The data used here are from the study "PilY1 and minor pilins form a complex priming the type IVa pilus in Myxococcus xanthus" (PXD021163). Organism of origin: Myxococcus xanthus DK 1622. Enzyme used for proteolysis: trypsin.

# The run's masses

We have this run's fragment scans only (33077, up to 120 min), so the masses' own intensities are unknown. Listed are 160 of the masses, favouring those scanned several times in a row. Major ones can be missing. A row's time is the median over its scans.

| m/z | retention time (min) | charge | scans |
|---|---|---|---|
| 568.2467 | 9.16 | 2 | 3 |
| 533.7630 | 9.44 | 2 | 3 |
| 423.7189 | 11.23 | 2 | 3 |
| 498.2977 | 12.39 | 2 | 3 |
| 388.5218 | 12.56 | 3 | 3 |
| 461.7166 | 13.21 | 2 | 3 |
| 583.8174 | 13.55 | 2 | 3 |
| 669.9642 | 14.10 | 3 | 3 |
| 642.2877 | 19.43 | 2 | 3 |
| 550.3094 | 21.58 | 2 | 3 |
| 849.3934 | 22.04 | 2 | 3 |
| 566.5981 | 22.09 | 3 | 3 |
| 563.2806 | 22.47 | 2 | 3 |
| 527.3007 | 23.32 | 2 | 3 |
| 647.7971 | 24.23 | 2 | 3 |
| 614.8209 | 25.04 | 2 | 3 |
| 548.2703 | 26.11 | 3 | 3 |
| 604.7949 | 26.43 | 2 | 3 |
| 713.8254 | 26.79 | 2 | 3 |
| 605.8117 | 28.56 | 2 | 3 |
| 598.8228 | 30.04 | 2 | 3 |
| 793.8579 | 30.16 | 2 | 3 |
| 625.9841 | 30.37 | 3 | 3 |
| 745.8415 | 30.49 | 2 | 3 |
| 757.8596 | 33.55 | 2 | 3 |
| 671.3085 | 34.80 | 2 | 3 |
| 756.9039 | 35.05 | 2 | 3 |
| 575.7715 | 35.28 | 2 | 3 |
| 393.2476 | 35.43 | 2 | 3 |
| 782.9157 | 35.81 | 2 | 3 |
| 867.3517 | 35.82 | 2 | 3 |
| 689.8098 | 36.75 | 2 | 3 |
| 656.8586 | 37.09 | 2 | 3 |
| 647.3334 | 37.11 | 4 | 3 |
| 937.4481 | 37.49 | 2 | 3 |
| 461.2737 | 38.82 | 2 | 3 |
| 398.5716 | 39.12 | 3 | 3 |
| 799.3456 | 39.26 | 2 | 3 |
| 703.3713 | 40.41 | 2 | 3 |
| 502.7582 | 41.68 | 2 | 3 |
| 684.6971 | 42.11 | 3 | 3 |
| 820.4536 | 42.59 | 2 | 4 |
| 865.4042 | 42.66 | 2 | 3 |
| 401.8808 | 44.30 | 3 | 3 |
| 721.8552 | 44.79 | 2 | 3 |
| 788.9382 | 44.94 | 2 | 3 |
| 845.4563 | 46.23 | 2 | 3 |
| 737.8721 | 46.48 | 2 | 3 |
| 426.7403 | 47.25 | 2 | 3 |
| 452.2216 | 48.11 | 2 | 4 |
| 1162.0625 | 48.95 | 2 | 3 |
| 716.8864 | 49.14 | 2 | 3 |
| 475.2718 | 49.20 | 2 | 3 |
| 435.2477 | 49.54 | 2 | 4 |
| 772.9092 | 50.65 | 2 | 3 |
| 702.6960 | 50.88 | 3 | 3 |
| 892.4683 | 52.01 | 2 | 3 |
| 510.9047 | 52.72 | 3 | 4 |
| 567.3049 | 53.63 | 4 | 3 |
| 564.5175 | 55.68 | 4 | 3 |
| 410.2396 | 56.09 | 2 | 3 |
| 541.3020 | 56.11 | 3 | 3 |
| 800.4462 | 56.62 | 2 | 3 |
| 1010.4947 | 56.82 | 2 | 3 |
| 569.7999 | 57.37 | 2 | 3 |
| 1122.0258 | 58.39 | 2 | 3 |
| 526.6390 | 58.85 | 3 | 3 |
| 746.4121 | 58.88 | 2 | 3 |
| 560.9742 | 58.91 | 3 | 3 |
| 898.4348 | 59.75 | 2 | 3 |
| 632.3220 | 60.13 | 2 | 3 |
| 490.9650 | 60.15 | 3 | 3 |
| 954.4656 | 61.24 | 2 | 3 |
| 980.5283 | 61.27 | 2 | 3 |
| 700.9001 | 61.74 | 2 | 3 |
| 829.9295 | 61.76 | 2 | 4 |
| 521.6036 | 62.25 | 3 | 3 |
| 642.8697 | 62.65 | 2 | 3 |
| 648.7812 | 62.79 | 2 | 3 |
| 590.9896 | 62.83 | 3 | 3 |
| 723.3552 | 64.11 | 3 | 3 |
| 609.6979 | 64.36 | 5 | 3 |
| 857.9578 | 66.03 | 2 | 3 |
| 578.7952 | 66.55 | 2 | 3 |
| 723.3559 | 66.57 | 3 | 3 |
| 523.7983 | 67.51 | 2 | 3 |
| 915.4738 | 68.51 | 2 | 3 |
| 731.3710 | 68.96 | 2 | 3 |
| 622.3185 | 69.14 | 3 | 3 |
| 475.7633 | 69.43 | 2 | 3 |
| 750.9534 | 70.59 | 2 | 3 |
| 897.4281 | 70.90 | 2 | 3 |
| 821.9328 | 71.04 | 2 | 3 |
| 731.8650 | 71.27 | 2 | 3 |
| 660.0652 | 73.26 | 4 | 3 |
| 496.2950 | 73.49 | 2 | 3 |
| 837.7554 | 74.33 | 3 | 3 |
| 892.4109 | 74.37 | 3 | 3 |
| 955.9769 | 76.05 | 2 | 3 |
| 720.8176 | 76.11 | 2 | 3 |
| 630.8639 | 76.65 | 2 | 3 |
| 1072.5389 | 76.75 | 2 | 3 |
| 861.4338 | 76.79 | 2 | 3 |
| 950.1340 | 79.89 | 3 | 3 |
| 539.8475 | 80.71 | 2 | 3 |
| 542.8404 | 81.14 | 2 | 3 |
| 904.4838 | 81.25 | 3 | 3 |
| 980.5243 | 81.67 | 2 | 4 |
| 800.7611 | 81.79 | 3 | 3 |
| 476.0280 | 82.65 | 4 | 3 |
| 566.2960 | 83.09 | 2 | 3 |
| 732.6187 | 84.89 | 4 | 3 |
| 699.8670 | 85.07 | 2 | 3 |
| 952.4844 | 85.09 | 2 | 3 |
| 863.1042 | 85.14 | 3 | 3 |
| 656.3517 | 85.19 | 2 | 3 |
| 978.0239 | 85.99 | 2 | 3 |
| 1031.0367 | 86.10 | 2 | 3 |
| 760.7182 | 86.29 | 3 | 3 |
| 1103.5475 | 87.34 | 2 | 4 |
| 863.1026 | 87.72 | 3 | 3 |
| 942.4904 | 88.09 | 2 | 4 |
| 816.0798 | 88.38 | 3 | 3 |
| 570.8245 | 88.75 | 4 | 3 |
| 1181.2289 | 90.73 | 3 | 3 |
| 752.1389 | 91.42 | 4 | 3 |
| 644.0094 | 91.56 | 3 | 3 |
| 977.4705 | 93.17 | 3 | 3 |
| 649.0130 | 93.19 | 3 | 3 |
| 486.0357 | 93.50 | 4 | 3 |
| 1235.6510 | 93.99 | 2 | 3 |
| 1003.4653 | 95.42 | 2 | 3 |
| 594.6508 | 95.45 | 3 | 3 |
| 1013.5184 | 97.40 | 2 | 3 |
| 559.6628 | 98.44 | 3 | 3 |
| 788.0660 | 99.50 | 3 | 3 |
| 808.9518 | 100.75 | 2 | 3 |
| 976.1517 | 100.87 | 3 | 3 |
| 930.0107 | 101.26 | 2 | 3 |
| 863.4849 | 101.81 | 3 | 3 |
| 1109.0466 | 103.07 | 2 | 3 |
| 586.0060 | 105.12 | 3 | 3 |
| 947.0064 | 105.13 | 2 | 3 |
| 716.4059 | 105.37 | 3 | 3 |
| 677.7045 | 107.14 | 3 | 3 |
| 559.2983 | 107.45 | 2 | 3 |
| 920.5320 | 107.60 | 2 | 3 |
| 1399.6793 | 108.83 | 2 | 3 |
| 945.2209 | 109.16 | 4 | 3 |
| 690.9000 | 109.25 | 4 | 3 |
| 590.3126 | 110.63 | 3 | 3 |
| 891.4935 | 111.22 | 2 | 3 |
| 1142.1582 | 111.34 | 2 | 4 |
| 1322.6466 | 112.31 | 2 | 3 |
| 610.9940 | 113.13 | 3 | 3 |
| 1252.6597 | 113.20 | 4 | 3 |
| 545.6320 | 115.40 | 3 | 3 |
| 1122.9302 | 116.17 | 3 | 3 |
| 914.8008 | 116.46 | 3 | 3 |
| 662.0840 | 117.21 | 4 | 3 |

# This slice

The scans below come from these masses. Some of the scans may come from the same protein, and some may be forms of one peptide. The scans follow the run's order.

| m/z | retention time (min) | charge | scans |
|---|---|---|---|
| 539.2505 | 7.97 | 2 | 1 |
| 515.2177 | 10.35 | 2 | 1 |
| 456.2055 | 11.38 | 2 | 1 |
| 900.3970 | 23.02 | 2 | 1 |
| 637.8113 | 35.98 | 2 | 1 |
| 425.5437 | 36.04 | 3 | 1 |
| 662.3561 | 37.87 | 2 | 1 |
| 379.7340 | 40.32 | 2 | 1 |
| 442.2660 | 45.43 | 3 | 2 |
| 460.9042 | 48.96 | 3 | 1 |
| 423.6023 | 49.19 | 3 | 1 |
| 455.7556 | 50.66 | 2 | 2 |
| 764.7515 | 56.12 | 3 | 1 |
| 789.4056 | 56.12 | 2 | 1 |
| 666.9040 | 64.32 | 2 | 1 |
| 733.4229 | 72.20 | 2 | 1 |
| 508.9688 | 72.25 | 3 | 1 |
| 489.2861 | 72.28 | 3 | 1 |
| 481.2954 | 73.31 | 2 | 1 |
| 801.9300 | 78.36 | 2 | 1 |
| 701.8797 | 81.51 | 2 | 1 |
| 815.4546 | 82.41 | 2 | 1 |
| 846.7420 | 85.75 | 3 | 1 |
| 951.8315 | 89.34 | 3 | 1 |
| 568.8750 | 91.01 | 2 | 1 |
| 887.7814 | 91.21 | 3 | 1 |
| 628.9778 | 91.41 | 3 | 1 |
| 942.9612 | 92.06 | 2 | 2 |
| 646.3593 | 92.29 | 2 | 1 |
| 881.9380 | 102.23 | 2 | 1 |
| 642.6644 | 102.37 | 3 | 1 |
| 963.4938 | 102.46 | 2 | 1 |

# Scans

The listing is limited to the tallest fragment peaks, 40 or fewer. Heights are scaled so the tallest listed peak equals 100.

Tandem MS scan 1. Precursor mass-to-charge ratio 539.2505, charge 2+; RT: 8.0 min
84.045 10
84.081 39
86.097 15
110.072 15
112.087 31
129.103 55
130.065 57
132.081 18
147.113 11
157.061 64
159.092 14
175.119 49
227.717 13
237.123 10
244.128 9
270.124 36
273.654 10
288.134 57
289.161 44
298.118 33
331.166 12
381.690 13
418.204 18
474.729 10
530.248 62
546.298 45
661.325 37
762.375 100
Proposed sequence: EWTDKENR, probability 99%
Annotated peaks: 762.375 (y6) | 530.248 (precursor-H2O^2) | 288.134 (a2) | 175.119 (y1) | 546.298 (y4) | 289.161 (y2) | 84.081 (immonium K-NH3) | 661.325 (y5) | 298.118 (b2-H2O) | 112.087 (immonium R-NH3) | 418.204 (y3) | 159.092 (immonium W) | 381.690 (y6^2) | 331.166 (y5^2) | 474.729 (y7^2) | 84.045 (immonium E-H2O) | 273.654 (y4^2) | 244.128 (internal-DK)

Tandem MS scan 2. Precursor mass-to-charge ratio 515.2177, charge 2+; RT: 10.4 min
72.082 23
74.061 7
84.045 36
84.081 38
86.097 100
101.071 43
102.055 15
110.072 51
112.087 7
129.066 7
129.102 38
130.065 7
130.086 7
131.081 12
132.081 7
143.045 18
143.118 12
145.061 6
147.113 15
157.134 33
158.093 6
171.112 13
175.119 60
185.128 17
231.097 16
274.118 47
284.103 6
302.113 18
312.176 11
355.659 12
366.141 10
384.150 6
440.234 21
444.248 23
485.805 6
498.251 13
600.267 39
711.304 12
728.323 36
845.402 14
Proposed sequence: DWQC(+57.02)GAHR, probability 99%
Annotated peaks: 175.119 (y1) | 110.072 (immonium H) | 274.118 (a2) | 101.071 (immonium Q) | 600.267 (y5) | 84.045 (immonium Q-NH3) | 728.323 (y6) | 440.234 (y4) | 302.113 (b2) | 711.304 (y6-NH3) | 312.176 (y2) | 112.087 (immonium R-NH3) | 284.103 (b2-H2O) | 158.093 (y1-NH3)

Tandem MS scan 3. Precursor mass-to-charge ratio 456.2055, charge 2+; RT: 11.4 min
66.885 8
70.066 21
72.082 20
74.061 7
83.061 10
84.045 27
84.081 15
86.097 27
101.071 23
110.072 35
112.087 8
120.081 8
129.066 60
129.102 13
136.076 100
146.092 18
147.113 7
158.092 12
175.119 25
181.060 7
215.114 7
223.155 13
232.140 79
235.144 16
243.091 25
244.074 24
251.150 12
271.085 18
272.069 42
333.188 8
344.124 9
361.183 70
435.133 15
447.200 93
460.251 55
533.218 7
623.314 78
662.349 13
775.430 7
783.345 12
Proposed sequence: QC(+57.02)YVEGR, probability 99%
Annotated peaks: 136.076 (immonium Y) | 447.200 (precursor-H2O^2) | 232.140 (y2) | 623.314 (y5) | 361.183 (y3) | 460.251 (y4) | 272.069 (b2-NH3) | 84.045 (immonium E-H2O) | 175.119 (y1) | 101.071 (a1) | 72.082 (immonium V) | 271.085 (b2-H2O) | 435.133 (b3-NH3) | 783.345 (y6) | 158.092 (y1-NH3) | 112.087 (immonium R-NH3) | 215.114 (y2-NH3) | 533.218 (b4-H2O)

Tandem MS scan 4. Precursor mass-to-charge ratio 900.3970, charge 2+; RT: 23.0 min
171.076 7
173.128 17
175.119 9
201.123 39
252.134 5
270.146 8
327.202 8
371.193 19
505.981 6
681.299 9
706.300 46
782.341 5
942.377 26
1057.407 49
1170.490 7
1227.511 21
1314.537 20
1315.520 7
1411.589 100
Proposed sequence: VTSTPSGIDC(+57.02)TSTC(+57.02)SAR, probability 99%
Annotated peaks: 1411.589 (y13) | 1057.407 (y9) | 706.300 (y13^2) | 201.123 (b2) | 942.377 (y8) | 1227.511 (y11) | 1314.537 (y12) | 371.193 (b4-H2O) | 173.128 (a2) | 175.119 (y1) | 681.299 (y6) | 270.146 (b3-H2O) | 1170.490 (y10) | 782.341 (y7)

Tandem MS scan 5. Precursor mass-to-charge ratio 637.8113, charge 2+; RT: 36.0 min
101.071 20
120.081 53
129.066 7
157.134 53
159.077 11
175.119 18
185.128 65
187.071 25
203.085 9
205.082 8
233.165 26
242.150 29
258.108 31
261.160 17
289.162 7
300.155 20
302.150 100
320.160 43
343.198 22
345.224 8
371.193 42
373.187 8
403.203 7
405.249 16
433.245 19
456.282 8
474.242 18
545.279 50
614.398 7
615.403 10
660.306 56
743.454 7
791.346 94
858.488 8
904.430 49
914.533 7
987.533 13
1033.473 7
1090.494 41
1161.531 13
Proposed sequence: LAGEIMDAANNR, probability 99%
Annotated peaks: 791.346 (y7) | 185.128 (b2) | 660.306 (y6) | 157.134 (a2) | 545.279 (y5) | 904.430 (y8) | 371.193 (b4) | 1090.494 (y10) | 258.108 (internal-AGE) | 242.150 (b3) | 187.071 (internal-GE) | 343.198 (a4) | 300.155 (internal-GEI) | 101.071 (internal-AG-CO) | 474.242 (y4) | 175.119 (y1) | 1161.531 (y11) | 159.077 (internal-GE-CO) | 289.162 (y2) | 129.066 (internal-AG) | 403.203 (y3) | 1033.473 (y9)

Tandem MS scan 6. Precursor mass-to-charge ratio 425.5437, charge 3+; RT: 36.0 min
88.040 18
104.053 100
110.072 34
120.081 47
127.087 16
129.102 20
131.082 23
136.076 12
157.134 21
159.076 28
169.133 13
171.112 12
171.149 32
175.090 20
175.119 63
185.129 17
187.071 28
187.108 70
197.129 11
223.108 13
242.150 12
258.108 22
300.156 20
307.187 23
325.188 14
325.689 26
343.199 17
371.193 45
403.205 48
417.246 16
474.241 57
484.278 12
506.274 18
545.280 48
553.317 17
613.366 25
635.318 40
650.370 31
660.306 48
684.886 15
The same neutral mass as scan 5, in a different charge state and at about the same time. Shared peaks include scan 5's b2, b3, b4, y1, y3, y4, y5 and y6.
Proposed sequence: LAGEIMDAANNR, probability 99%
Annotated peaks: 104.053 (immonium M) | 175.119 (y1) | 474.241 (y4) | 403.205 (y3) | 660.306 (y6) | 545.280 (y5) | 371.193 (b4) | 159.076 (internal-GE-CO) | 187.071 (internal-GE) | 258.108 (internal-AGE) | 157.134 (a2) | 300.156 (internal-GEI) | 88.040 (immonium D) | 343.199 (a4) | 185.129 (b2) | 242.150 (b3) | 484.278 (b5)

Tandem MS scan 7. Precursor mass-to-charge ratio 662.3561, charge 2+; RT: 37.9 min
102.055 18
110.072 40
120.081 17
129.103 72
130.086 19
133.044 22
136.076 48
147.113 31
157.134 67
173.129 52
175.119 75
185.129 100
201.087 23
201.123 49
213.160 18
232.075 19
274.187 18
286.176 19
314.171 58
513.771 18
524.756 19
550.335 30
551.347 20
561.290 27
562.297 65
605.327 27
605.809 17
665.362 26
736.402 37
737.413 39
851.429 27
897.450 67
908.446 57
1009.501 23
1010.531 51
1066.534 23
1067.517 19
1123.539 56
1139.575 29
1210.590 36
Proposed sequence: LAELC(+57.02)GEYLKK, probability 90%
Annotated peaks: 185.129 (b2) | 129.103 (y1-H2O) | 157.134 (a2) | 897.450 (y7) | 314.171 (b3) | 1010.531 (y8) | 136.076 (immonium Y) | 737.413 (y6) | 147.113 (y1) | 1139.575 (y9) | 561.290 (y9-H2O^2) | 201.087 (internal-AE) | 133.044 (immonium C(cam)) | 551.347 (y4) | 130.086 (y1-NH3) | 286.176 (a3) | 102.055 (immonium E) | 605.809 (y10^2)

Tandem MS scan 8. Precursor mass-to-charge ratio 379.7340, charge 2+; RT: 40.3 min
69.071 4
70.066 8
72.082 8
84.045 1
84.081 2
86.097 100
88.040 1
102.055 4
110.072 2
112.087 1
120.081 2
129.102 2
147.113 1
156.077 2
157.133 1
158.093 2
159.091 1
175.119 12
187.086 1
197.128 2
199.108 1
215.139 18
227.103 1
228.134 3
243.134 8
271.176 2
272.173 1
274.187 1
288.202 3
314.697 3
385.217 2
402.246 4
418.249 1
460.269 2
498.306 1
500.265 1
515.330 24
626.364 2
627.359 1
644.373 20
Proposed sequence: SRLGAVR, probability 65%; alternatively LEGLGIR isolated at M+1, probability 10%
The fragments do not clearly separate these candidates.
Annotated peaks for the leading candidate: 86.097 (immonium L/I) | 515.330 (y5) | 175.119 (y1) | 72.082 (immonium V) | 402.246 (y4) | 228.134 (internal-GAV) | 158.093 (y1-NH3) | 385.217 (y4-NH3) | 274.187 (y2) | 112.087 (immonium R-NH3) | 498.306 (y5-NH3)

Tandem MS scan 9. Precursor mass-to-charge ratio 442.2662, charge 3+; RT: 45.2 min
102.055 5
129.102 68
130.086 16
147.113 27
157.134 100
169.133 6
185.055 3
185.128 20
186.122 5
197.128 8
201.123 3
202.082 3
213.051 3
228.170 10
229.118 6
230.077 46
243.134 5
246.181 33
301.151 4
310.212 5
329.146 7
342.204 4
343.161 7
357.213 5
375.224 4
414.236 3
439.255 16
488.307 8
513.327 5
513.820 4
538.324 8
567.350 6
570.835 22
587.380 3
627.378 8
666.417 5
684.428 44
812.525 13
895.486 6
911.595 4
Proposed sequence: ALDNVKPVLEVK, probability 99%
Annotated peaks: 157.134 (a2) | 129.102 (y1-H2O) | 230.077 (internal-DN) | 684.428 (y6) | 246.181 (y2) | 147.113 (y1) | 570.835 (y10^2) | 185.128 (b2) | 130.086 (y1-NH3) | 439.255 (internal-PVLE) | 812.525 (y7) | 228.170 (y2-H2O) | 197.128 (internal-PV) | 538.324 (internal-PVLEV) | 627.378 (y11^2) | 488.307 (y4) | 343.161 (internal-LDN) | 329.146 (internal-DNV) | 169.133 (internal-PV-CO) | 229.118 (internal-LD) | 357.213 (y3-H2O) | 666.417 (y6-H2O) | 310.212 (internal-PVL) | 102.055 (immonium E) | 243.134 (internal-LE) | 375.224 (y3) | 911.595 (y8) | 342.204 (internal-VLE) | 202.082 (internal-DN-CO) | 201.123 (internal-LD-CO) | 587.380 (y5)

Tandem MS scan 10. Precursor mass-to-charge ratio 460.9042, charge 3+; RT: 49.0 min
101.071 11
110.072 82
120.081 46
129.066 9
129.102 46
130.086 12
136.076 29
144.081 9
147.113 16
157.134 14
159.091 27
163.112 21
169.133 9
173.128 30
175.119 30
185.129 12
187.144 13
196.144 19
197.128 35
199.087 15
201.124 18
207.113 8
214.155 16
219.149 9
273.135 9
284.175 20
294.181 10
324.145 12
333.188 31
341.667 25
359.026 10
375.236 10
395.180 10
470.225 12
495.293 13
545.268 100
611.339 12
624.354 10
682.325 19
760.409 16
Proposed sequence: QLSLAWHPDGTR, probability 90%
Annotated peaks: 545.268 (y5) | 110.072 (immonium H) | 333.188 (y3) | 175.119 (y1) | 173.128 (internal-LS-CO) | 159.091 (immonium W) | 341.667 (y6^2) | 682.325 (y6) | 201.124 (internal-LS) | 214.155 (a2) | 157.134 (internal-LA-CO) | 495.293 (b5-H2O) | 324.145 (internal-WH) | 185.129 (internal-LA) | 470.225 (y8^2) | 101.071 (a1) | 395.180 (internal-AWH) | 273.135 (y5^2)

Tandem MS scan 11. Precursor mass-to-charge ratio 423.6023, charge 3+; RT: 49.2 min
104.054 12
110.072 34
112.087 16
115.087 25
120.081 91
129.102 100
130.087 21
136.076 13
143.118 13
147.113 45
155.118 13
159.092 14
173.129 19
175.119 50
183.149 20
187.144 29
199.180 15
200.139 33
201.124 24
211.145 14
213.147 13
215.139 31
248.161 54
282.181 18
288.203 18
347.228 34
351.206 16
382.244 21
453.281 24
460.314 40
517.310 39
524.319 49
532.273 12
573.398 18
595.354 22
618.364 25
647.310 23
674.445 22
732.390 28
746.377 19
Proposed sequence: GGKPLAATLLVTK, probability 99%
Annotated peaks: 129.102 (y1-H2O) | 248.161 (y2) | 524.319 (b6) | 147.113 (y1) | 460.314 (y4) | 347.228 (y3) | 453.281 (b5) | 674.445 (y6) | 595.354 (b7) | 130.087 (y1-NH3) | 573.398 (y5) | 282.181 (internal-PLA)

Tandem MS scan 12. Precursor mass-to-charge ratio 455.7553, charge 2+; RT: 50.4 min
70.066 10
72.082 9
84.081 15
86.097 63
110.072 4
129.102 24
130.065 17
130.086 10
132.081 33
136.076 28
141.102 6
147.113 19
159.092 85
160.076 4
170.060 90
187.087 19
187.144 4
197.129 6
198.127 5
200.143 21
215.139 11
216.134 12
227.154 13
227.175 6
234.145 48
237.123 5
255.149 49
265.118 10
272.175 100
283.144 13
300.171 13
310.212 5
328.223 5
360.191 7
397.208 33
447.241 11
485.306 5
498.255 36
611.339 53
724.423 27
Proposed sequence: WIITYSK, probability 99%
Annotated peaks: 272.175 (a2) | 159.092 (immonium W) | 86.097 (immonium L/I) | 611.339 (y5) | 234.145 (y2) | 498.255 (y4) | 397.208 (y3) | 136.076 (immonium Y) | 724.423 (y6) | 129.102 (y1-H2O) | 147.113 (y1) | 84.081 (immonium K-NH3) | 300.171 (b2) | 216.134 (y2-H2O) | 215.139 (internal-IT) | 447.241 (precursor-NH3^2) | 265.118 (internal-TY) | 130.086 (y1-NH3) | 227.175 (internal-II) | 197.129 (internal-IT-H2O) | 328.223 (internal-IIT) | 237.123 (internal-TY-CO) | 310.212 (internal-IIT-H2O) | 187.144 (internal-IT-CO)

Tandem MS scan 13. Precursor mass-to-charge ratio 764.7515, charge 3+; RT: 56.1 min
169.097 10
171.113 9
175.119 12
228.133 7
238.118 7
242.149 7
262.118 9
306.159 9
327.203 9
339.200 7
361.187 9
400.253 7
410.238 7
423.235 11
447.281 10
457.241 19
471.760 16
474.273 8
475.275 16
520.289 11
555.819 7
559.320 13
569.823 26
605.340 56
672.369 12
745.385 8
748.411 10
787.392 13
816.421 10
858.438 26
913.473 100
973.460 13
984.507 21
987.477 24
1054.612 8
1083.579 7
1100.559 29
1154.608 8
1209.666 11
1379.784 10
Proposed sequence: PSAPARPAPPPVAVAPAADAAELR, probability 90%
Annotated peaks: 913.473 (y9) | 605.340 (b13^2) | 569.823 (b12^2) | 984.507 (y10) | 457.241 (y9^2) | 471.760 (b10^2) | 559.320 (y5) | 175.119 (y1) | 520.289 (b11^2) | 423.235 (b9^2) | 1209.666 (b13) | 748.411 (b8) | 1379.784 (b15) | 169.097 (internal-AP) | 816.421 (y8) | 171.113 (internal-VA) | 1154.608 (y12) | 745.385 (y7) | 1083.579 (y11) | 238.118 (b3-H2O) | 242.149 (internal-AVA) | 339.200 (internal-AVAP) | 228.133 (a3)

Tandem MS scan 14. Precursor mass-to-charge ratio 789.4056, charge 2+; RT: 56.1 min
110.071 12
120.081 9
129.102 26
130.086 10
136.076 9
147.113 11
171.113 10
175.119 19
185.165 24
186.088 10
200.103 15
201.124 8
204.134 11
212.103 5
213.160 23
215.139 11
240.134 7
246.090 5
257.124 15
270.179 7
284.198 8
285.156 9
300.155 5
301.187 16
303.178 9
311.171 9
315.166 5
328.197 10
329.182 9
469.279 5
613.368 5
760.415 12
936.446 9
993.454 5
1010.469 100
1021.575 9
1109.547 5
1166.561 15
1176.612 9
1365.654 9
Proposed sequence: LVAQGVPNYFGEQR, probability 99%
Annotated peaks: 1010.469 (y8) | 185.165 (a2) | 213.160 (b2) | 175.119 (y1) | 1166.561 (y10) | 257.124 (internal-AQG) | 200.103 (internal-AQ) | 186.088 (internal-QG) | 171.113 (internal-VA) | 136.076 (immonium Y) | 1365.654 (y12) | 303.178 (y2) | 311.171 (internal-VPN) | 285.156 (internal-QGV) | 120.081 (immonium F) | 284.198 (b3) | 469.279 (b5) | 212.103 (internal-PN) | 993.454 (y8-NH3) | 1109.547 (y9)

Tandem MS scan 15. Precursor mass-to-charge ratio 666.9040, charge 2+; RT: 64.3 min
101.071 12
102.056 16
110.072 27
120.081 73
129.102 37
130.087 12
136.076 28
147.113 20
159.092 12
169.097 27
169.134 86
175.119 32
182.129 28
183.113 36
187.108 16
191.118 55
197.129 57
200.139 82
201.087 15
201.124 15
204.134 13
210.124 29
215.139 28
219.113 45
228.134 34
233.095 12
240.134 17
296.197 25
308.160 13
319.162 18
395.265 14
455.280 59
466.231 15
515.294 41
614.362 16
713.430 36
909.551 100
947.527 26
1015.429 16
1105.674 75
Proposed sequence: QVPVPVVVPGSVR, probability 99%
Annotated peaks: 909.551 (y9) | 169.134 (internal-VP-CO) | 200.139 (a2) | 1105.674 (y11) | 455.280 (y9^2) | 197.129 (internal-VP) | 515.294 (y5) | 713.430 (y7) | 228.134 (b2) | 175.119 (y1) | 210.124 (b2-H2O) | 169.097 (internal-SV-H2O) | 296.197 (internal-VPV) | 614.362 (y6) | 187.108 (internal-SV) | 395.265 (internal-VPVV) | 308.160 (b3-NH3) | 101.071 (a1)

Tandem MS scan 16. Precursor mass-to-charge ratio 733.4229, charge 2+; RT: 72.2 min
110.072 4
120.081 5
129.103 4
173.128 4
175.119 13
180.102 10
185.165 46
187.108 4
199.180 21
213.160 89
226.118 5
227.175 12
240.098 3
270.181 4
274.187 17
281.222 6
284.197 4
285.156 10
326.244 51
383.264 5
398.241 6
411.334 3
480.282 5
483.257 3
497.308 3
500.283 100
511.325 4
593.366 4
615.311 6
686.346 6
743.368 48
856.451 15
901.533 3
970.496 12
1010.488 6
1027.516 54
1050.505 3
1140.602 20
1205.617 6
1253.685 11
Proposed sequence: VILIGNLGADPEVR, probability 99%
Annotated peaks: 500.283 (y4) | 213.160 (b2) | 1027.516 (y10) | 326.244 (b3) | 743.368 (y7) | 185.165 (a2) | 199.180 (internal-IL-CO) | 1140.602 (y11) | 274.187 (y2) | 856.451 (y8) | 175.119 (y1) | 227.175 (internal-IL) | 970.496 (y9) | 1253.685 (y12) | 285.156 (internal-IGN) | 1010.488 (y10-NH3) | 686.346 (y6) | 398.241 (internal-LIGN) | 615.311 (y5) | 593.366 (b6-NH3) | 284.197 (internal-LIG) | 483.257 (y4-NH3)

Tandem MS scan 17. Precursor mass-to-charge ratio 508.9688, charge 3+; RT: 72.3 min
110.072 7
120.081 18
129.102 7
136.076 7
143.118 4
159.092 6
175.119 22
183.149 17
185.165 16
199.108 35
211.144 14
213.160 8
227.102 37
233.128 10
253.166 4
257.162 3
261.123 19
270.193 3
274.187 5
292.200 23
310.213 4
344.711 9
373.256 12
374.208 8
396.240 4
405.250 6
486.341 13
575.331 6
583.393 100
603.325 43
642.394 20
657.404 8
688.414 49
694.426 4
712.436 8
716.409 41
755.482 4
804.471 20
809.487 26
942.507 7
Proposed sequence: LREFGIPEPLVVR, probability 99%
Annotated peaks: 583.393 (y5) | 688.414 (a6) | 603.325 (b5) | 716.409 (b6) | 227.102 (internal-PE) | 199.108 (internal-PE-CO) | 809.487 (y7) | 292.200 (y5^2) | 175.119 (y1) | 120.081 (immonium F) | 183.149 (internal-IP-CO) | 185.165 (internal-LV-CO) | 211.144 (internal-IP) | 486.341 (y4) | 373.256 (y3) | 213.160 (internal-LV) | 712.436 (y6) | 942.507 (b8) | 575.331 (a5) | 405.250 (y7^2) | 274.187 (y2) | 396.240 (y7-H2O^2) | 253.166 (b2-NH3) | 694.426 (y6-H2O) | 310.213 (internal-PLV) | 257.162 (y2-NH3) | 270.193 (b2)

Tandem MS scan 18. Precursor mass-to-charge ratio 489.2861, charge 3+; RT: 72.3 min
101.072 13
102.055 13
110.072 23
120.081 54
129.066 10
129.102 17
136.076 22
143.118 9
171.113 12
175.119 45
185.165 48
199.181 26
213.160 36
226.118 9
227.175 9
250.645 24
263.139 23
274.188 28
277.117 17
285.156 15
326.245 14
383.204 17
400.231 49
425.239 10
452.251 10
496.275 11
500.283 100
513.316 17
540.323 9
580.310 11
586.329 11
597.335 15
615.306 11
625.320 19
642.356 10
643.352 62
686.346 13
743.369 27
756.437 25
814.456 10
Same neutral mass as scan 16, at another charge and at about the same time. Recurring here: that scan's b2, b3, y1, y2, y4, y5, y6 and y7.
Proposed sequence: VILIGNLGADPEVR, probability 99%
Annotated peaks: 500.283 (y4) | 185.165 (a2) | 175.119 (y1) | 213.160 (b2) | 274.188 (y2) | 743.369 (y7) | 250.645 (y4^2) | 285.156 (internal-IGN) | 326.245 (b3) | 102.055 (immonium E) | 686.346 (y6) | 615.306 (y5)

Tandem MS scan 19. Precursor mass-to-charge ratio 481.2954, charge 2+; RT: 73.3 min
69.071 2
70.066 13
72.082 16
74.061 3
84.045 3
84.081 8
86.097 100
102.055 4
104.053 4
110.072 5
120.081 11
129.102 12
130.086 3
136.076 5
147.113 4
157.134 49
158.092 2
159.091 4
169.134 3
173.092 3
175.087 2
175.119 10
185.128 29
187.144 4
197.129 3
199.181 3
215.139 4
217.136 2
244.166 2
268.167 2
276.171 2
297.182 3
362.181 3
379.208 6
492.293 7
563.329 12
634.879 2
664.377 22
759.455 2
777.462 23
Proposed sequence: AILTALGFR, probability 99%
Annotated peaks: 86.097 (immonium L/I) | 157.134 (a2) | 185.128 (b2) | 777.462 (y7) | 664.377 (y6) | 563.329 (y5) | 120.081 (immonium F) | 175.119 (y1) | 492.293 (y4) | 379.208 (y3) | 187.144 (internal-LT-CO) | 215.139 (internal-LT) | 173.092 (internal-TA) | 362.181 (y3-NH3) | 197.129 (internal-LT-H2O) | 74.061 (immonium T) | 759.455 (y7-H2O) | 158.092 (y1-NH3)

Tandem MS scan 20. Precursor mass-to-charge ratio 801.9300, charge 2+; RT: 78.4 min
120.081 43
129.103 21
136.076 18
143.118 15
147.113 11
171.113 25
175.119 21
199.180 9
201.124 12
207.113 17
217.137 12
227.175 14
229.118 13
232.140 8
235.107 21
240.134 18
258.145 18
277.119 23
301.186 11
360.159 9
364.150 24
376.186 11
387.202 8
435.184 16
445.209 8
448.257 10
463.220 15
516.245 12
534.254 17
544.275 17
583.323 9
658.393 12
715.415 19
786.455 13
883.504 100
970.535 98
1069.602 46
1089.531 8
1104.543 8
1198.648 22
Proposed sequence: VASFEVSPAGPLFGPK, probability 99%
Annotated peaks: 883.504 (y9) | 970.535 (y10) | 1069.602 (y11) | 120.081 (immonium F) | 171.113 (b2) | 364.150 (internal-SFE) | 277.119 (internal-FE) | 1198.648 (y12) | 235.107 (internal-SF) | 129.103 (y1-H2O) | 715.415 (y7) | 258.145 (b3) | 240.134 (b3-H2O) | 207.113 (internal-SF-CO) | 534.254 (b5) | 463.220 (internal-SFEV) | 143.118 (a2) | 229.118 (internal-EV) | 786.455 (y8) | 201.124 (internal-EV-CO) | 658.393 (y6) | 516.245 (b5-H2O) | 147.113 (y1) | 376.186 (internal-FEV) | 301.186 (y3) | 448.257 (y4) | 583.323 (internal-PAGPLF) | 387.202 (b4-H2O)

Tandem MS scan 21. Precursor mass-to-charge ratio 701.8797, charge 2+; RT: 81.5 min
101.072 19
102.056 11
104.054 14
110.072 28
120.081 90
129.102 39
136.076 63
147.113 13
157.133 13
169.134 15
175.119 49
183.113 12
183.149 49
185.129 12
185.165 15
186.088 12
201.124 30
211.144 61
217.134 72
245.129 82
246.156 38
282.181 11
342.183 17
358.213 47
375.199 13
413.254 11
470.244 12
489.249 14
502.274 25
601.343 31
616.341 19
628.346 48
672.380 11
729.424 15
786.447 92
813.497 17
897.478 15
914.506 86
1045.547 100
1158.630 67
Proposed sequence: FPLMQGLQLEAR, probability 99%
Annotated peaks: 1045.547 (y9) | 786.447 (y7) | 120.081 (immonium F) | 914.506 (y8) | 245.129 (b2) | 217.134 (a2) | 1158.630 (y10) | 211.144 (internal-PL) | 175.119 (y1) | 183.149 (internal-PL-CO) | 628.346 (y11^2) | 358.213 (b3) | 246.156 (y2) | 101.072 (immonium Q) | 616.341 (y5) | 342.183 (internal-PLM) | 729.424 (y6) | 489.249 (b4) | 104.054 (immonium M) | 375.199 (y3) | 470.244 (internal-PLMQ) | 186.088 (internal-QG) | 102.056 (immonium E)

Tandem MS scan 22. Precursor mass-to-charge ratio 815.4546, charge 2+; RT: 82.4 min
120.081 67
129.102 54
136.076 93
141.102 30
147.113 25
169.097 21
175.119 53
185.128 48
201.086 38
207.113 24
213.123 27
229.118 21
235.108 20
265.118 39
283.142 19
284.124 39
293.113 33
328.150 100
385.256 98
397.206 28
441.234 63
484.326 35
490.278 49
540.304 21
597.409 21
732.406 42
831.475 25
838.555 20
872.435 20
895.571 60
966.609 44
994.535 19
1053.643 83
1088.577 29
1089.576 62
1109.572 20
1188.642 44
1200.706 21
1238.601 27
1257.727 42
Proposed sequence: AEATGFSAGGALLVPLR, probability 99%
Annotated peaks: 385.256 (y3) | 1053.643 (y11) | 120.081 (immonium F) | 895.571 (y9) | 175.119 (y1) | 966.609 (y10) | 1257.727 (y13) | 201.086 (b2) | 484.326 (y4) | 1200.706 (y12) | 597.409 (y5) | 838.555 (y8)
Probable second peptide in the scan: EYVEDYVLEPFAR/2 at m/z 815.39, with 293.113 (b2) | 490.278 (y4) | 732.406 (y6) | 831.475 (y7) | 994.535 (y8) | 1238.601 (y10)

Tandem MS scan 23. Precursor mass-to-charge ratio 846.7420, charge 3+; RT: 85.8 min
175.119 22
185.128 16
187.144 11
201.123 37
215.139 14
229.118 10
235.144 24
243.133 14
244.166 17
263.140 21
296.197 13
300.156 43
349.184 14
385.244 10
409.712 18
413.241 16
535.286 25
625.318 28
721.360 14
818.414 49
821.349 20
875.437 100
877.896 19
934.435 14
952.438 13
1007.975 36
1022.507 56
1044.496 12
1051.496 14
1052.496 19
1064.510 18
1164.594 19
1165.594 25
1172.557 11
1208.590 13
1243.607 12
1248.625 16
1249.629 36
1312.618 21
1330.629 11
Proposed sequence: VYETATHELQASWFGPWSVSSR, probability 99%
Annotated peaks: 875.437 (y8) | 1022.507 (y9) | 818.414 (y7) | 535.286 (y5) | 235.144 (a2) | 175.119 (y1) | 1312.618 (b12-H2O) | 263.140 (b2) | 409.712 (y7^2) | 349.184 (y3) | 243.133 (internal-EL) | 215.139 (internal-EL-CO) | 721.360 (y6) | 1208.590 (y10) | 1044.496 (b9) | 1243.607 (b11) | 1172.557 (b10) | 1330.629 (b12)

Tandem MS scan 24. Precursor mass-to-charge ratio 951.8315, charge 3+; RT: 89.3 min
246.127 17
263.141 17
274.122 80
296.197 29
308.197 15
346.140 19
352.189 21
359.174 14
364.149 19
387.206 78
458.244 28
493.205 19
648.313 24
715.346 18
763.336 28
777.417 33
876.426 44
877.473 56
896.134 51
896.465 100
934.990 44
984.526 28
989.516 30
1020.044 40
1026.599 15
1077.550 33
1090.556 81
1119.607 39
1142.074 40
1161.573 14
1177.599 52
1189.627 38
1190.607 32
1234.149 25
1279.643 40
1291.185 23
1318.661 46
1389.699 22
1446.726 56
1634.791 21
Proposed sequence: LC(+57.02)LLAEDAVDTVPVSEDLALRPETAR, probability 90%
Annotated peaks: 274.122 (b2) | 387.206 (b3) | 877.473 (y16^2) | 1177.599 (y22^2) | 934.990 (y17^2) | 1020.044 (y19^2) | 1142.074 (y21^2) | 1189.627 (b22^2) | 1077.550 (y20^2) | 777.417 (y14^2) | 296.197 (internal-VPV) | 458.244 (y4-H2O) | 984.526 (y18^2) | 1234.149 (y23^2) | 246.127 (a2) | 1026.599 (y9)

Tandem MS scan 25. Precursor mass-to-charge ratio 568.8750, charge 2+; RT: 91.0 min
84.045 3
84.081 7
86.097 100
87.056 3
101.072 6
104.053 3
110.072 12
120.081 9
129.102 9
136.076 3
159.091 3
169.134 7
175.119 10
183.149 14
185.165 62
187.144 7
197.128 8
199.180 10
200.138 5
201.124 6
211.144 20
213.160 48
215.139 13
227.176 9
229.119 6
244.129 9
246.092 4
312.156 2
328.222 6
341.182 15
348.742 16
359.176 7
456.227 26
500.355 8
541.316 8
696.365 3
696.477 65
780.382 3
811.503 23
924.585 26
Proposed sequence: VLIDPVLVLR, probability 99%
Annotated peaks: 86.097 (immonium L/I) | 696.477 (y6) | 185.165 (a2) | 213.160 (b2) | 924.585 (y8) | 811.503 (y7) | 348.742 (y6^2) | 199.180 (internal-LI-CO) | 175.119 (y1) | 227.176 (internal-LI) | 197.128 (internal-PV) | 500.355 (y4) | 169.134 (internal-PV-CO) | 229.119 (internal-ID) | 201.124 (internal-ID-CO) | 312.156 (internal-DPV)

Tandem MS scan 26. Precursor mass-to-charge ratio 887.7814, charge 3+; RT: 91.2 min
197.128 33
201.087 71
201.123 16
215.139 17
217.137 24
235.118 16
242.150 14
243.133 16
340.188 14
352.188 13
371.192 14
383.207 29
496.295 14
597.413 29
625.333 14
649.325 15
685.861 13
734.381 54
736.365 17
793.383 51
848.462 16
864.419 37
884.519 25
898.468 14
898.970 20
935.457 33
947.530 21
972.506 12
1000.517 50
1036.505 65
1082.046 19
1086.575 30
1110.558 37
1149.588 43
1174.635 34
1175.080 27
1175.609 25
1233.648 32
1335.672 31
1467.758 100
Proposed sequence: AELGAGYGFSQLPHFSDSAEPVLLR, probability 99%
Annotated peaks: 1467.758 (y13) | 201.087 (b2) | 734.381 (y13^2) | 1000.517 (y18^2) | 1110.558 (y20^2) | 197.128 (internal-PV) | 1233.648 (y11) | 1086.575 (y10) | 597.413 (y5) | 884.519 (y8) | 898.970 (y16^2 isotope) | 1082.046 (y19^2) | 235.118 (internal-PH) | 898.468 (y16^2) | 371.192 (b4) | 242.150 (internal-QL) | 685.861 (y12^2)
Probable second peptide in the scan: ELPVWLTAAGSPETFR/2 at m/z 887.47, with 243.133 (b2) | 340.188 (b3) | 625.333 (b5) | 736.365 (y6) | 793.383 (y7) | 864.419 (y8) | 935.457 (y9) | 1036.505 (y10) | 1149.588 (y11) | 1335.672 (y12)

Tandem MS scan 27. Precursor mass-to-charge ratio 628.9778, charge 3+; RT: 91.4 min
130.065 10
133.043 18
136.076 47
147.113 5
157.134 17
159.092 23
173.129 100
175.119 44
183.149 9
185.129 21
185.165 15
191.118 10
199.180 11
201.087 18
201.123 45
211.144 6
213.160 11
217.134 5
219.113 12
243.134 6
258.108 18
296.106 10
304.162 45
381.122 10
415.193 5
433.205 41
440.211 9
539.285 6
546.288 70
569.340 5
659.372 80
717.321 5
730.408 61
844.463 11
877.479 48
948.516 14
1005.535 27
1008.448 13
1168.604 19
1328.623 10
Proposed sequence: SIAEGVC(+57.02)YGAFALIEER, probability 99%
Annotated peaks: 173.129 (a2) | 659.372 (y5) | 546.288 (y4) | 730.408 (y6) | 877.479 (y7) | 136.076 (immonium Y) | 304.162 (y2) | 201.123 (b2) | 175.119 (y1) | 433.205 (y3) | 1005.535 (y9) | 185.129 (internal-IA) | 1168.604 (y10) | 133.043 (immonium C(cam)) | 258.108 (internal-AEG) | 201.087 (internal-AE) | 157.134 (internal-IA-CO) | 948.516 (y8) | 1008.448 (b10) | 219.113 (internal-AF) | 381.122 (internal-C(+57.02)YG) | 191.118 (internal-AF-CO) | 1328.623 (y11) | 440.211 (b5-H2O) | 243.134 (internal-IE) | 539.285 (b6-H2O) | 717.321 (b7) | 415.193 (y3-H2O)

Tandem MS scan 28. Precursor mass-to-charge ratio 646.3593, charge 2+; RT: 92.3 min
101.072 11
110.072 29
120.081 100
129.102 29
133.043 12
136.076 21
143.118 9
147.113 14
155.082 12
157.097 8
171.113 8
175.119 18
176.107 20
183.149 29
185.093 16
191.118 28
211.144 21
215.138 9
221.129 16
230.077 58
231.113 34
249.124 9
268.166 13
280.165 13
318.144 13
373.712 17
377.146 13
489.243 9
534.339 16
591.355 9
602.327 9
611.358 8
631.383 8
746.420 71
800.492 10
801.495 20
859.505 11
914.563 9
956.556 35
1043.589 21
Proposed sequence: FTSPLPDVLFR, probability 99%
Annotated peaks: 120.081 (immonium F) | 746.420 (y6) | 956.556 (y8) | 231.113 (b2-H2O) | 183.149 (internal-PL-CO) | 1043.589 (y9) | 211.144 (internal-PL) | 175.119 (y1) | 373.712 (y6^2) | 221.129 (a2) | 534.339 (y4) | 185.093 (internal-SP) | 318.144 (b3-H2O) | 859.505 (y7) | 249.124 (b2) | 157.097 (internal-SP-CO)

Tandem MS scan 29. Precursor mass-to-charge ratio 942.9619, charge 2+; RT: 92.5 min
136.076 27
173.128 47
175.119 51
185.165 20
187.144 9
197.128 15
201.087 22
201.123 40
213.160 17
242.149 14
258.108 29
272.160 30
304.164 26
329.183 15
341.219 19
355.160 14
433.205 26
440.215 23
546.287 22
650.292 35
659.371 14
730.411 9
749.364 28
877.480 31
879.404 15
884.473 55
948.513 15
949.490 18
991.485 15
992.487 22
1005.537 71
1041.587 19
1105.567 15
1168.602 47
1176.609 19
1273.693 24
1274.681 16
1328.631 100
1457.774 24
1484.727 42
Same neutral mass as scan 27, at another charge. The peaks in common include scan 27's y4, y5, y6, y7, y8, y9, y10 and y11.
Proposed sequence: SIAEGVC(+57.02)YGAFALIEER, probability 99%
Annotated peaks: 1328.631 (y11) | 1005.537 (y9) | 175.119 (y1) | 1168.602 (y10) | 173.128 (a2) | 1484.727 (y13) | 201.123 (b2) | 877.480 (y7) | 272.160 (b3) | 258.108 (internal-AEG) | 136.076 (immonium Y) | 304.164 (y2) | 433.205 (y3) | 440.215 (b5-H2O) | 201.087 (internal-AE) | 546.287 (y4) | 948.513 (y8) | 659.371 (y5) | 730.411 (y6)

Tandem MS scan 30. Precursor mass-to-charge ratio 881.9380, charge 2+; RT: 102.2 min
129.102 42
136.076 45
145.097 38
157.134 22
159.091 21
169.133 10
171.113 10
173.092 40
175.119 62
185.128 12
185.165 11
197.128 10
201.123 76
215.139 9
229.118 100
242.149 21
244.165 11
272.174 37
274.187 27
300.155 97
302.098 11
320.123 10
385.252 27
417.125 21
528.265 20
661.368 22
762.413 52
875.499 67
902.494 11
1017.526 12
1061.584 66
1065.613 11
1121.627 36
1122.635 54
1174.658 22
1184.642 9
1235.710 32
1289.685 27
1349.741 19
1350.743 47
Proposed sequence: TADGEDLWLTFELPR, probability 99%
Annotated peaks: 875.499 (y7) | 1061.584 (y8) | 175.119 (y1) | 762.413 (y6) | 173.092 (b2) | 145.097 (a2) | 272.174 (y2) | 1289.685 (y10) | 385.252 (y3) | 661.368 (y5) | 1174.658 (y9) | 159.091 (immonium W) | 417.125 (internal-DGED) | 302.098 (internal-DGE)

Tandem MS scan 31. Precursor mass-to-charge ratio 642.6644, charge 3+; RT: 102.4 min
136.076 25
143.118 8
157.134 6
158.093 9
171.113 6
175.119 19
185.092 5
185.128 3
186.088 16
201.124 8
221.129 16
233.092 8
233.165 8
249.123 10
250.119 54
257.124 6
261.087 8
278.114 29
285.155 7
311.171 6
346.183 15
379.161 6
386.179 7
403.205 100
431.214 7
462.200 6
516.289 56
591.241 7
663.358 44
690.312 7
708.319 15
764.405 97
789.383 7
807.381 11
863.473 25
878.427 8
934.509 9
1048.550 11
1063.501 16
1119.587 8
Proposed sequence: NYTTEVVANAVTFLGGGGR, probability 99%
Annotated peaks: 403.205 (y5) | 764.405 (y8) | 516.289 (y6) | 250.119 (a2) | 663.358 (y7) | 278.114 (b2) | 136.076 (immonium Y) | 863.473 (y9) | 175.119 (y1) | 1063.501 (b10) | 186.088 (internal-AN) | 221.129 (internal-TF-CO) | 346.183 (y4) | 708.319 (b6) | 1048.550 (y11) | 807.381 (b7) | 249.123 (internal-TF) | 934.509 (y10) | 158.093 (y1-NH3) | 201.124 (internal-VT) | 1119.587 (y12) | 143.118 (internal-VA-CO) | 878.427 (b8) | 261.087 (b2-NH3) | 789.383 (b7-H2O) | 690.312 (b6-H2O) | 431.214 (internal-TTEV) | 386.179 (y5-NH3) | 285.155 (internal-VAN) | 591.241 (b5-H2O) | 257.124 (internal-ANA) | 462.200 (b4-H2O) | 171.113 (internal-VA) | 379.161 (b3)

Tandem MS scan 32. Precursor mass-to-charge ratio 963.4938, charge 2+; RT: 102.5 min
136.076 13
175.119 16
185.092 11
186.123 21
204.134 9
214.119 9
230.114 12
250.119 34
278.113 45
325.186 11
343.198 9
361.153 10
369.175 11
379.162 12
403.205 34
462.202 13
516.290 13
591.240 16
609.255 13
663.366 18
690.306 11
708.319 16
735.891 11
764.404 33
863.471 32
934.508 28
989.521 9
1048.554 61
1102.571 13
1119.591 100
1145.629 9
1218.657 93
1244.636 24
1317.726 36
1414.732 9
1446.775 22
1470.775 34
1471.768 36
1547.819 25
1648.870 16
The same neutral mass as scan 31, in a different charge state and at about the same time. Shared peaks include scan 31's y1, y5, y6, y8, y9, y10, y11 and y12.
Proposed sequence: NYTTEVVANAVTFLGGGGR, probability 99%
Annotated peaks: 1119.591 (y12) | 1218.657 (y13) | 1048.554 (y11) | 278.113 (b2) | 1317.726 (y14) | 250.119 (a2) | 403.205 (y5) | 764.404 (y8) | 863.471 (y9) | 934.508 (y10) | 1547.819 (y16) | 1446.775 (y15) | 1648.870 (y17) | 708.319 (b6) | 175.119 (y1) | 591.240 (b5-H2O) | 516.290 (y6) | 1102.571 (y12-NH3) | 609.255 (b5) | 136.076 (immonium Y) | 462.202 (b4-H2O) | 379.162 (b3) | 690.306 (b6-H2O) | 361.153 (b3-H2O)

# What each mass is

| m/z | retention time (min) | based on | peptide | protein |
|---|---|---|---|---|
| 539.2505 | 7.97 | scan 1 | EWTDKENR | ssb |
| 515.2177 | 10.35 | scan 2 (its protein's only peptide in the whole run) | DWQC(+57.02)GAHR | STAS/SEC14 domain-containing protein (Q1CW14) (rests on one peptide) |
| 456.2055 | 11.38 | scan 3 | QC(+57.02)YVEGR | ssb |
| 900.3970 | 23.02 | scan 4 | VTSTPSGIDC(+57.02)TSTC(+57.02)SAR | WD domain G-beta repeat protein (Q1D5U9) |
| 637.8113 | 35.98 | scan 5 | LAGEIMDAANNR | rpsG |
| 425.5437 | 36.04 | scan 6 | LAGEIMDAANNR | rpsG |
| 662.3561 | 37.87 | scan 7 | LAELC(+57.02)GEYLKK | ssb |
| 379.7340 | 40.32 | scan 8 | SRLGAVR (uncertain) | FliB family protein (Q1CY01), if the peptide is right |
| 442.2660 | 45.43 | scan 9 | ALDNVKPVLEVK | rpsG |
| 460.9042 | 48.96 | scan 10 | QLSLAWHPDGTR | WD domain G-beta repeat protein (Q1D5U9) |
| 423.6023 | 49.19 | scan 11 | GGKPLAATLLVTK | Carboxypeptidase regulatory-like domain-containing protein (Q1DB02) |
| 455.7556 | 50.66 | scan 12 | WIITYSK | rpsG |
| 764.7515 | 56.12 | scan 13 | PSAPARPAPPPVAVAPAADAAELR | frzS |
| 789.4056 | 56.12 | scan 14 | LVAQGVPNYFGEQR | truD |
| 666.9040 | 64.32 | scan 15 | QVPVPVVVPGSVR | Carboxypeptidase regulatory-like domain-containing protein (Q1DB02) |
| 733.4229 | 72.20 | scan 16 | VILIGNLGADPEVR | ssb |
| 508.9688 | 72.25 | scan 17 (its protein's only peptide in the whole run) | LREFGIPEPLVVR | Uncharacterized protein (Q1D5P2) (rests on one peptide) |
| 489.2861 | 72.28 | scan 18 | VILIGNLGADPEVR | ssb |
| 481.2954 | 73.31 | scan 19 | AILTALGFR | Metallo-beta-lactamase domain-containing protein (Q1D1Z6) |
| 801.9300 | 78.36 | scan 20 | VASFEVSPAGPLFGPK | truD |
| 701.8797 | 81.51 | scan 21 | FPLMQGLQLEAR | Carboxypeptidase regulatory-like domain-containing protein (Q1DB02) |
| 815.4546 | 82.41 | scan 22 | AEATGFSAGGALLVPLR | Carboxypeptidase regulatory-like domain-containing protein (Q1DB02) |
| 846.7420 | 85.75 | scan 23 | VYETATHELQASWFGPWSVSSR | WD domain G-beta repeat protein (Q1D5U9) |
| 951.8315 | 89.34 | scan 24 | LC(+57.02)LLAEDAVDTVPVSEDLALRPETAR | FliB family protein (Q1CY01) |
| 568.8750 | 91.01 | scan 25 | VLIDPVLVLR | Metallo-beta-lactamase domain-containing protein (Q1D1Z6) |
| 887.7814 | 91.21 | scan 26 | AELGAGYGFSQLPHFSDSAEPVLLR | Carboxypeptidase regulatory-like domain-containing protein (Q1DB02) |
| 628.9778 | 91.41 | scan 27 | SIAEGVC(+57.02)YGAFALIEER | rpsG |
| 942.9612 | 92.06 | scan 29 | SIAEGVC(+57.02)YGAFALIEER | rpsG |
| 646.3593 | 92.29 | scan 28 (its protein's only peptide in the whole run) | FTSPLPDVLFR | PilZ domain-containing protein (Q1D6J4) (rests on one peptide) |
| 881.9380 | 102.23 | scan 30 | TADGEDLWLTFELPR | truD |
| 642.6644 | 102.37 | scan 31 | NYTTEVVANAVTFLGGGGR | ssb |
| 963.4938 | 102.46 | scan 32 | NYTTEVVANAVTFLGGGGR | ssb |

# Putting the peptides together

- Scans 1, 3, 7, 16, 18, 31 and 32: 5 peptides of Single-stranded DNA-binding protein (ssb, Q1DDE2). These scans cover residues 8-21, 62-72, 75-81, 86-93 and 95-113 of its 165 residues.
- Scans 4, 10 and 23: 3 peptides of WD domain G-beta repeat protein (MXAN_3792, Q1D5U9). These scans cover residues 121-137, 394-415 and 728-739 of its 799 residues.
- Scans 5, 6, 9, 12, 27 and 29: 4 peptides of Small ribosomal subunit protein uS7 (rpsG, Q1D778). These scans cover residues 37-53, 65-76, 103-109 and 120-131 of its 156 residues.
- Scans 11, 15, 21, 22 and 26: 5 peptides of Carboxypeptidase regulatory-like domain-containing protein (MXAN_1927, Q1DB02). These scans cover residues 157-181, 195-206, 223-239, 291-303 and 478-490 of its 548 residues.
- Scans 14, 20 and 30: 3 peptides of tRNA pseudouridine synthase D (truD, Q1D1X5). These scans cover residues 149-162, 246-261 and 315-329 of its 344 residues.
- Scans 19 and 25: 2 peptides of Metallo-beta-lactamase domain-containing protein (MXAN_5174, Q1D1Z6). These scans cover residues 22-31 and 96-104 of its 565 residues.